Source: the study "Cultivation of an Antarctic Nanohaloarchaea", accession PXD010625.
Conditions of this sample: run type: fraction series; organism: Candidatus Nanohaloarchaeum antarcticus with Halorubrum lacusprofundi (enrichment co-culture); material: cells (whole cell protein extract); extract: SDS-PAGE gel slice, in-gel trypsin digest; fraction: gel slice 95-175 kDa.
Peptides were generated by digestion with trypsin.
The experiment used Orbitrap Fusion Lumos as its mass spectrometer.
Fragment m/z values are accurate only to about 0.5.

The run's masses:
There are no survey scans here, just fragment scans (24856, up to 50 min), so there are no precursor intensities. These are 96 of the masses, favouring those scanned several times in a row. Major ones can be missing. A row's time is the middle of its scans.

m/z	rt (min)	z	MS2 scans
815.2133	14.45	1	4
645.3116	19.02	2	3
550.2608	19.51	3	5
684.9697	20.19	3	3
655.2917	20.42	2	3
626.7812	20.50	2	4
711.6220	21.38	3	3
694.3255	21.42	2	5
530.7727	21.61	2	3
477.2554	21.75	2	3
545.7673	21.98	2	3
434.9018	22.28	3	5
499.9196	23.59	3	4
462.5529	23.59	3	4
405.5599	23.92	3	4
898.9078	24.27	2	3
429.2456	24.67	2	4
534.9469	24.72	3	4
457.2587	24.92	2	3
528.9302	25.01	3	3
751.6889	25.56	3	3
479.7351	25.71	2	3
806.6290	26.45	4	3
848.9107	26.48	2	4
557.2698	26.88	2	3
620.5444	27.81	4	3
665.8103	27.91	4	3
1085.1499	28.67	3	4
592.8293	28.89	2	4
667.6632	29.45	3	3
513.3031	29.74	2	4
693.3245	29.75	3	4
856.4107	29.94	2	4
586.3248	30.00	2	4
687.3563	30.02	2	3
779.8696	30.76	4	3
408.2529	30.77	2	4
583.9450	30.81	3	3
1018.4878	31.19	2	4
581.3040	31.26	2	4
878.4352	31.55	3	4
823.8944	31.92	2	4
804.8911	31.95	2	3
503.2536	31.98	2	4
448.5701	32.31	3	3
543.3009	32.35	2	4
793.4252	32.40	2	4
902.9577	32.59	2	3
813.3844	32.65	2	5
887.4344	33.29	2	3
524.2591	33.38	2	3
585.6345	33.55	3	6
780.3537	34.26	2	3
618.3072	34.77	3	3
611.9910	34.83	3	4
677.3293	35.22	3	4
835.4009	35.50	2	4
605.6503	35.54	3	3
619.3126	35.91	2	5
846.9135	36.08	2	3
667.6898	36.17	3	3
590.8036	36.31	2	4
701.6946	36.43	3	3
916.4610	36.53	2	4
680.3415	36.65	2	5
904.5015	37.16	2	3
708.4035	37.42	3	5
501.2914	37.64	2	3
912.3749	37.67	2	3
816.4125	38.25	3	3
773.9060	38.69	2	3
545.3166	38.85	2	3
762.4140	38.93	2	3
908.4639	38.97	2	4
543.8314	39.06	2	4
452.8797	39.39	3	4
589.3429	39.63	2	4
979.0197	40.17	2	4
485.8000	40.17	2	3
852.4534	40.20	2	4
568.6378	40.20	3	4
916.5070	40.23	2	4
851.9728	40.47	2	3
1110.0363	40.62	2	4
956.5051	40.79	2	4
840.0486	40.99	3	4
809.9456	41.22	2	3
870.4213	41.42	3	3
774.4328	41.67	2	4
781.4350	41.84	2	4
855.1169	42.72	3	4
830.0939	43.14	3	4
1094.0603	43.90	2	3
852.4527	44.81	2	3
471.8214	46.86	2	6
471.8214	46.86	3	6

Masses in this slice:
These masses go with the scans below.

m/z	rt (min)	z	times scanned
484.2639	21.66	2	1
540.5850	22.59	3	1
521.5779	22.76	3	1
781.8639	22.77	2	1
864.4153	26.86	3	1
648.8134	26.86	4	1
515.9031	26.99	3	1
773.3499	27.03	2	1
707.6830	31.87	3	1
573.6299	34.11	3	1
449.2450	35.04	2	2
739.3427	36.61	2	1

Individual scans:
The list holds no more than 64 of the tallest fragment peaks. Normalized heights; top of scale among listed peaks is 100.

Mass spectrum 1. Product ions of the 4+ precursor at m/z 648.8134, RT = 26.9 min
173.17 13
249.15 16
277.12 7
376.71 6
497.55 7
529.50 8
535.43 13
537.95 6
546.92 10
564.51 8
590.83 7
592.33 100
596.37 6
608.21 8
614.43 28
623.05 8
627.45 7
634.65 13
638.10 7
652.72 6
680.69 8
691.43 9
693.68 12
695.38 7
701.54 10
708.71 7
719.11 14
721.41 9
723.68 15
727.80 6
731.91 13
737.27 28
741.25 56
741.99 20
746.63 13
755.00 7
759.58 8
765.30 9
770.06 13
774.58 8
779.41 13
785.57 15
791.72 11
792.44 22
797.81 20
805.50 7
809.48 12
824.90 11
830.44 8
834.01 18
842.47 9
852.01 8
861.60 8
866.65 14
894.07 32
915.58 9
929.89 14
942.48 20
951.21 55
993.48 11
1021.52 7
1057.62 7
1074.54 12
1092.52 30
Interpreted peaks: a2 173.17 | y4 535.43 | b9++ 546.92 | y5 592.33 | b17+++ 634.65 | y12++ 638.10 | y6 691.43 | y20+++ 755.00 | b13++ 759.58 | y7 805.50 | b16++ 894.07 | b17++ 951.21 | b8 993.48 | y10 1074.54 | b9 1092.52
Peptide call: TVEMHHEEVPKAEPGDNVGFNVR via the M+1 peak
Confidence: very strong, 99%

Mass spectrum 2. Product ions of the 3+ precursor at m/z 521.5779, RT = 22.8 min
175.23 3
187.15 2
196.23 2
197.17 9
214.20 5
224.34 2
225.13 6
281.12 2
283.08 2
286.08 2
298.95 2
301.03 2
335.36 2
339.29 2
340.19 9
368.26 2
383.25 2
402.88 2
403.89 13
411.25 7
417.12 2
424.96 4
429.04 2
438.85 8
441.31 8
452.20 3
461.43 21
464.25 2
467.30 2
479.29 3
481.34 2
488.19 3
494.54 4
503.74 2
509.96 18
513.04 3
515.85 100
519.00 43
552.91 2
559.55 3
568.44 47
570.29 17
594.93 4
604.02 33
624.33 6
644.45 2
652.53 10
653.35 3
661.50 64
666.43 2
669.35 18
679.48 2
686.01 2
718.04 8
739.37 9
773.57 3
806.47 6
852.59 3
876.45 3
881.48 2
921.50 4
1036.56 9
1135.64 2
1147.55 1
Interpreted peaks: y1 175.23 | a2 214.20 | b2-NH3 225.13 | b3-NH3 340.19 | y6++ 403.89 | b4-NH3 411.25 | b8-H2O++ 438.85 | y3 441.31 | y7++ 461.43 | y8-H2O++ 509.96 | precursor-H2O+++ 515.85 | y8++ 519.00 | b10-H2O++ 552.91 | y9++ 568.44 | y4 570.29 | y10-H2O++ 594.93 | y10++ 604.02 | b6-H2O 624.33 | y11-H2O++ 652.53 | y11++ 661.50 | y5 669.35 | y12++ 718.04 | b7-H2O 739.37 | y6 806.47 | b8-H2O 876.45 | y7 921.50 | y8 1036.56
Peptide call: QLDAVDDHVEHER
Confidence: very strong, 99%

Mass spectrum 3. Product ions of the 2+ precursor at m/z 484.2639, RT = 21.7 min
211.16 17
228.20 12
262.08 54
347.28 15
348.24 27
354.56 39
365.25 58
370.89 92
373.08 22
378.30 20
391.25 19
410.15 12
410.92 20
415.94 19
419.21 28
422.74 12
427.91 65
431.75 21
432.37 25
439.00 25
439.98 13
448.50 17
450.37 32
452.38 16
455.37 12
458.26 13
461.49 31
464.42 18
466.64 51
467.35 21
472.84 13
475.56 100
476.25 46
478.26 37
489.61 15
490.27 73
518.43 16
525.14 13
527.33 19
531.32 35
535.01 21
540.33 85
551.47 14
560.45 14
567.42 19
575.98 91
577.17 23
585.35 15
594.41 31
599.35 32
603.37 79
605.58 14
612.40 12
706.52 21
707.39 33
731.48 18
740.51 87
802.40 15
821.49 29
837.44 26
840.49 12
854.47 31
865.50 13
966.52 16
Interpreted peaks: b2-NH3 211.16 | b2 228.20 | y2 262.08 | b3-H2O 347.28 | b3-NH3 348.24 | b3 365.25 | y6++ 370.89 | y3 391.25 | y7++ 427.91 | precursor-H2O++ 475.56 | precursor-NH3++ 476.25 | b4 478.26 | y4 490.27 | b5-NH3 560.45 | y5-H2O 585.35 | y5 603.37 | b6 706.52 | y6 740.51 | b7 821.49 | y7-NH3 837.44 | y7 854.47
Peptide call: LNHLVEDK
Confidence: very strong, 99%

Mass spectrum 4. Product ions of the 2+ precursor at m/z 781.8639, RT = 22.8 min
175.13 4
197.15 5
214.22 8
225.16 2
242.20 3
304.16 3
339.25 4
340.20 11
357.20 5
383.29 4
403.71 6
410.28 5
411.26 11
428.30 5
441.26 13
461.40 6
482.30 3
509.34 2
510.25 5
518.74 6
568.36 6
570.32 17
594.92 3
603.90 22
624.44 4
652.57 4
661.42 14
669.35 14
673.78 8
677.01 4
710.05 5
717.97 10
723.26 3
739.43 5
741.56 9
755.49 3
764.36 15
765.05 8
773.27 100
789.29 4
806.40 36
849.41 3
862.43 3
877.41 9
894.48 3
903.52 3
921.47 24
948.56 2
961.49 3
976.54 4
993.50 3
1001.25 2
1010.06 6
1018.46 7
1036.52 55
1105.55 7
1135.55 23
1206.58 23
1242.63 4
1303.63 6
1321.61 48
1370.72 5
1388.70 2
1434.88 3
The same neutral mass as scan 2, in a different charge state and at about the same time. Recurring here: scan 2's y7, y7++, y8, y8++, y9++, y10++, y11++ and y12++.
Interpreted peaks: y1 175.13 | a2 214.22 | b2-NH3 225.16 | b2 242.20 | y2 304.16 | b3-H2O 339.25 | b3-NH3 340.20 | b3 357.20 | y6++ 403.71 | b4-H2O 410.28 | b4-NH3 411.26 | b4 428.30 | y3 441.26 | y7++ 461.40 | b5-H2O 509.34 | b5-NH3 510.25 | y8++ 518.74 | y9++ 568.36 | y4 570.32 | y10++ 603.90 | b6-H2O 624.44 | y11++ 661.42 | y5 669.35 | y12++ 717.97 | b7-H2O 739.43 | precursor-H2O++ 773.27 | y6 806.40 | b8-NH3 877.41 | b8 894.48 | y7-H2O 903.52 | y7 921.47 | b9-NH3 976.54 | b9 993.50 | y8-H2O 1018.46 | y8 1036.52 | b10-NH3 1105.55 | y9 1135.55 | y10 1206.58 | b11-NH3 1242.63 | y11-H2O 1303.63 | y11 1321.61 | b12-H2O 1370.72 | b12 1388.70
Peptide call: QLDAVDDHVEHER
Confidence: very strong, 99%

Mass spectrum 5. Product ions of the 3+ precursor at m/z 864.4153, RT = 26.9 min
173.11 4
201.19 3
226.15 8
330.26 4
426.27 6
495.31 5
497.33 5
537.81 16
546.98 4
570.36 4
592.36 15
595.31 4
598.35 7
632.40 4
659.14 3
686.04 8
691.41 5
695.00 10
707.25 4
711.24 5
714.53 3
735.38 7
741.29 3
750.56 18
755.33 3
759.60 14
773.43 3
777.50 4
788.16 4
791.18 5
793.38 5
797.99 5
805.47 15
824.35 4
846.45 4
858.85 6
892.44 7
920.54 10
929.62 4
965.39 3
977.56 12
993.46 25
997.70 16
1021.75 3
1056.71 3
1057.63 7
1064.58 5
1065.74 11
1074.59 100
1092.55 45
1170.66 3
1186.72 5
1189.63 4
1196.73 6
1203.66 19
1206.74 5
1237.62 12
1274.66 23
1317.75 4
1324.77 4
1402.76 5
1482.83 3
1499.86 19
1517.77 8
Interpreted peaks: a2 173.11 | b2 201.19 | b3 330.26 | b8++ 497.33 | y10++ or b9-H2O++ 537.81 | b9++ 546.98 | a5 570.36 | y5 592.36 | b10++ 595.31 | b5 598.35 | b12-H2O++ 686.04 | y6 691.41 | b12++ 695.00 | b6 735.38 | y14++ or b13-H2O++ 750.56 | b13++ 759.60 | y7 805.47 | b7-H2O 846.45 | y8 920.54 | y9 977.56 | b8 993.46 | y18++ 997.70 | a9 1064.58 | y10 1074.59 | b9 1092.55 | b10 1189.63 | y11 1203.66 | y12 1274.66 | b11 1317.75 | y13 1402.76 | y14-NH3 1482.83 | y14 1499.86 | b13 1517.77
Peptide call: TVEMHHEEVPKAEPGDNVGFNVR
Confidence: very strong, 99%

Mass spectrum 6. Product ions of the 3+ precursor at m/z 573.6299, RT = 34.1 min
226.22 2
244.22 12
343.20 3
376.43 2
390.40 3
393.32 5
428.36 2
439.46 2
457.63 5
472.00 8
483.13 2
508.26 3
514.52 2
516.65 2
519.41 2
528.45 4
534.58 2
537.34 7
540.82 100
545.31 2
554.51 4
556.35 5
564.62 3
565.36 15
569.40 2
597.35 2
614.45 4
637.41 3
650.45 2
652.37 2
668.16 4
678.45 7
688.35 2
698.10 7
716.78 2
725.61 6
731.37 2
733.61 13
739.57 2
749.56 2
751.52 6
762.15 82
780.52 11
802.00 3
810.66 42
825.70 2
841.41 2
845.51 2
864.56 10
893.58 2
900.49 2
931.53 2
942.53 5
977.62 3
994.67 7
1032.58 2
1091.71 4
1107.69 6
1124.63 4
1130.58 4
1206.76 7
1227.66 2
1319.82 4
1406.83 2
Interpreted peaks: a3 226.22 | y3 393.32 | y4 508.26 | y8++ 514.52 | y14+++ 540.82 | y5 565.36 | y6 678.45 | y11++ 698.10 | y12++ 733.61 | y13++ 762.15 | y14++ 810.66 | y7 841.41 | y9 1124.63
Peptide call: VPGANRPWYIGDAFR
Confidence: very strong, 99%

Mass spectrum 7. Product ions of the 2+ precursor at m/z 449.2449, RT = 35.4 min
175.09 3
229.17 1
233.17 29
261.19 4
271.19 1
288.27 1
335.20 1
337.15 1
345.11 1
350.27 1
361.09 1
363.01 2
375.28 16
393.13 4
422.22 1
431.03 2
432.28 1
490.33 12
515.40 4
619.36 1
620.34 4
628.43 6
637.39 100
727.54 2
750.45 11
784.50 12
Interpreted peaks: y1 175.09 | a2 233.17 | b2 261.19 | y2 288.27 | y3 375.28 | y4 490.33 | y5-NH3 620.34 | y5 637.39 | y6 750.45
Peptide call: FIFDSLR
Confidence: very strong, 98%

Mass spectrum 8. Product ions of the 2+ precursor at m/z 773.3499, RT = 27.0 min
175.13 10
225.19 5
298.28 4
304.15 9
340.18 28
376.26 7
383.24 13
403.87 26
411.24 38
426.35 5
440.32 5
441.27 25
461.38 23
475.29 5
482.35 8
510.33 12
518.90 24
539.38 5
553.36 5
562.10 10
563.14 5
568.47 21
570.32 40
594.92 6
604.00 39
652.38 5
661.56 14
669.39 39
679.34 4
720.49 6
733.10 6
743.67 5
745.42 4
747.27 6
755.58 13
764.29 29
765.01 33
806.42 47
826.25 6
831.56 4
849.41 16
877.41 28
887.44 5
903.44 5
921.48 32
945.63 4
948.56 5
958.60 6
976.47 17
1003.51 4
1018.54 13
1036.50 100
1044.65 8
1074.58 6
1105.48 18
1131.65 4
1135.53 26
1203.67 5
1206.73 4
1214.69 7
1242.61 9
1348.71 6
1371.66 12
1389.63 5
Against scan 2, this peptide measures about 17.03 Da lighter. Shared peaks include that scan's y6++, y7, y7++, y8, y8++, y9++, y10++ and y11++.
Interpreted peaks: y1 175.13 | b2 225.19 | y2 304.15 | b3 340.18 | a4 383.24 | y6++ 403.87 | b4 411.24 | y3 441.27 | y7++ 461.38 | a5 482.35 | b5 510.33 | y8++ 518.90 | y9++ 568.47 | y4 570.32 | y10-H2O++ 594.92 | y10++ 604.00 | y11++ 661.56 | y5 669.39 | precursor-H2O++ 764.29 | y6 806.42 | a8 849.41 | b8 877.41 | y7-H2O 903.44 | y7 921.48 | a9 948.56 | b9-H2O 958.60 | b9 976.47 | y8-H2O 1018.54 | y8 1036.50 | b10 1105.48 | y9 1135.53 | y10 1206.73 | a11 1214.69 | b11 1242.61 | b12 1371.66
Peptide call: (pyro)-QLDAVDDHVEHER
Confidence: very strong, 99%

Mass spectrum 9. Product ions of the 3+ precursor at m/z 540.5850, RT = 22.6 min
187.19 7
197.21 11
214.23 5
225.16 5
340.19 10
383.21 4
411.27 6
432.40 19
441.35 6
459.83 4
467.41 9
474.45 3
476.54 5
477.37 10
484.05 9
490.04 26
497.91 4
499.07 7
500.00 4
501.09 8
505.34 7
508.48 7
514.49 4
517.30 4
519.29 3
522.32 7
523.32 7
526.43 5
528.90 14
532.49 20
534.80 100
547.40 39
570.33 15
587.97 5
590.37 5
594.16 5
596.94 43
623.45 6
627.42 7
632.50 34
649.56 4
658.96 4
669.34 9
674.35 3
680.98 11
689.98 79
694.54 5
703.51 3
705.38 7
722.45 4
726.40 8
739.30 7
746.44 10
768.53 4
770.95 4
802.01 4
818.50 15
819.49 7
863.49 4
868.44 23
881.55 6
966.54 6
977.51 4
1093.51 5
Compared with scan 4, this peptide measures about 57.02 Da heavier. The peaks in common include scan 4's y3, y4 and y5. Shifted by that mass, divided by the ion's charge: scan 4's y6 to 863.49, y6++ to 432.40, y7++ to 490.04, y8 to 1093.51, y8++ to 547.40.
Interpreted peaks: a2 214.23 | b2-NH3 225.16 | b3-NH3 340.19 | b4-NH3 411.27 | y6++ 432.40 | y3 441.35 | b8-H2O++ 467.41 | y7++ 490.04 | precursor-H2O+++ 534.80 | y8++ 547.40 | y4 570.33 | b10++ 590.37 | y9++ 596.94 | y10++ 632.50 | b11++ 658.96 | y5 669.34 | y11-H2O++ 680.98 | y11++ 689.98 | b7-H2O 739.30 | y12++ 746.44 | y6 863.49 | y8 1093.51
Peptide call: QLDAVDDH(cam)VEHER
Confidence: moderate, 65%
Other candidates: QLDAVDDHVE(cam)HER - very weak, 5%
Too few site-determining ions to place the modification firmly.

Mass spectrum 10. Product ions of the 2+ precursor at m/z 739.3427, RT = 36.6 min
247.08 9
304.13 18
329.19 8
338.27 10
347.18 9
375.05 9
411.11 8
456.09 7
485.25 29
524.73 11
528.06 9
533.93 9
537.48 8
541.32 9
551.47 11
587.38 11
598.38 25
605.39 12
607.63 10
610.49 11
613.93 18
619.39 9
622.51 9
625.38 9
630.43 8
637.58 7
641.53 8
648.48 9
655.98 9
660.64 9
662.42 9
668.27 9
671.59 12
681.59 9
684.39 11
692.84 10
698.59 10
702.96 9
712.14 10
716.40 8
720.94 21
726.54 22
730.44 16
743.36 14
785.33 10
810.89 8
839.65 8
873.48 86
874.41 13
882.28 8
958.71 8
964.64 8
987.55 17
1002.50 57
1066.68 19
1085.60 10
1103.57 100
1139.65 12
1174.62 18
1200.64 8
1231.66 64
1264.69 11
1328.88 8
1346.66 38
Interpreted peaks: b2 247.08 | b3 304.13 | y2 338.27 | a4 347.18 | b4 375.05 | y3 485.25 | y4 598.38 | b6 605.39 | y5 726.54 | precursor-H2O++ 730.44 | y6 873.48 | y6 isotope 874.41 | y7 1002.50 | y8-H2O 1085.60 | y8 1103.57 | y9 1174.62 | y10 1231.66 | y11 1346.66
Peptide call: MDGATEFQIFYR
Confidence: very strong, 99%

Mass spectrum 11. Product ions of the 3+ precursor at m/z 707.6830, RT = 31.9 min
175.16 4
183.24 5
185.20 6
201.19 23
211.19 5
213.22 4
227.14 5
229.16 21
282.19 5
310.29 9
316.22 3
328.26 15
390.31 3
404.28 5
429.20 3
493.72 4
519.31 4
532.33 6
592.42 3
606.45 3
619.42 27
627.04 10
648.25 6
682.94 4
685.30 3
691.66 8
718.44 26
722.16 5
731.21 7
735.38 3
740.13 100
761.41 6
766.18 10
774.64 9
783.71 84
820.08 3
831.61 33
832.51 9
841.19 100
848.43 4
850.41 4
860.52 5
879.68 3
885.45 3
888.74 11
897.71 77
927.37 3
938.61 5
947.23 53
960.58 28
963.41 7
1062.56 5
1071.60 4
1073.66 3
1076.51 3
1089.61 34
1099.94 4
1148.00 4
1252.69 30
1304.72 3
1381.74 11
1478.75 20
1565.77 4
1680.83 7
Interpreted peaks: y1 175.16 | a2 201.19 | b2-H2O 211.19 | b2 229.16 | y5++ or b3-H2O 310.29 | b3 328.26 | y3 404.28 | y4 532.33 | y5 619.42 | y10++ 627.04 | y11++ 691.66 | y6 718.44 | y12++ 740.13 | y13-H2O++ 774.64 | y13++ 783.71 | y7 831.61 | y7 isotope 832.51 | y14++ 841.19 | y15-H2O++ 888.74 | y15++ 897.71 | y16++ 947.23 | y8 960.58 | y9-H2O 1071.60 | y9 1089.61 | y10 1252.69 | y11 1381.74 | y12 1478.75 | y13 1565.77 | y14 1680.83
Peptide call: EVVLDSPEYEEIVSKNDR
Confidence: very strong, 99%

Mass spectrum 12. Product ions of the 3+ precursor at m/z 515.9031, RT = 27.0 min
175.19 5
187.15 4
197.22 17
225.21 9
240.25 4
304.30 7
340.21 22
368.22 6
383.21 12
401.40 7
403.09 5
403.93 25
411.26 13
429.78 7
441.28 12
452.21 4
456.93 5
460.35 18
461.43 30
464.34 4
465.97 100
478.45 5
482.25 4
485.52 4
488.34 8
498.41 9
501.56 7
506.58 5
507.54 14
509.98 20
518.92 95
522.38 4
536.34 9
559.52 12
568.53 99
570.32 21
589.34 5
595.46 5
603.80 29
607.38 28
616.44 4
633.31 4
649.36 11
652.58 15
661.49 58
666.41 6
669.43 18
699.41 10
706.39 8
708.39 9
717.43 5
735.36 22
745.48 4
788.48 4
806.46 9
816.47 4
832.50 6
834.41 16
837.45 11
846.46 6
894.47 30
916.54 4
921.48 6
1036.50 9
The same neutral mass as scan 8, at another charge and at about the same time. The peaks in common include that scan's y6++, y7, y7++, y8, y8++, y9++, y10++ and y11++.
Interpreted peaks: y1 175.19 | a2 197.22 | b2 225.21 | b3 340.21 | a4 383.21 | y6++ 403.93 | b4 411.26 | y3 441.28 | y7++ 461.43 | y8++ 518.92 | y9-H2O++ 559.52 | y9++ 568.53 | y4 570.32 | y10++ 603.80 | y11-H2O++ 652.58 | y11++ 661.49 | y5 669.43 | y6 806.46 | y7 921.48 | y8 1036.50
Peptide call: (pyro)-QLDAVDDHVEHER
Confidence: very strong, 99%

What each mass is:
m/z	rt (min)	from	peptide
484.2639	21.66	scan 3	LNHLVEDK
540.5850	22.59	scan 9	QLDAVDDH(cam)VEHER (uncertain)
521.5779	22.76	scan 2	QLDAVDDHVEHER
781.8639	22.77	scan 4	QLDAVDDHVEHER
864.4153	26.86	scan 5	TVEMHHEEVPKAEPGDNVGFNVR
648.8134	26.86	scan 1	TVEMHHEEVPKAEPGDNVGFNVR via the M+1 peak
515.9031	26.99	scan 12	(pyro)-QLDAVDDHVEHER
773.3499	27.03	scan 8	(pyro)-QLDAVDDHVEHER
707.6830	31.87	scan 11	EVVLDSPEYEEIVSKNDR
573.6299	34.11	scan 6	VPGANRPWYIGDAFR
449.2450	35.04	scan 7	FIFDSLR
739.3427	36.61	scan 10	MDGATEFQIFYR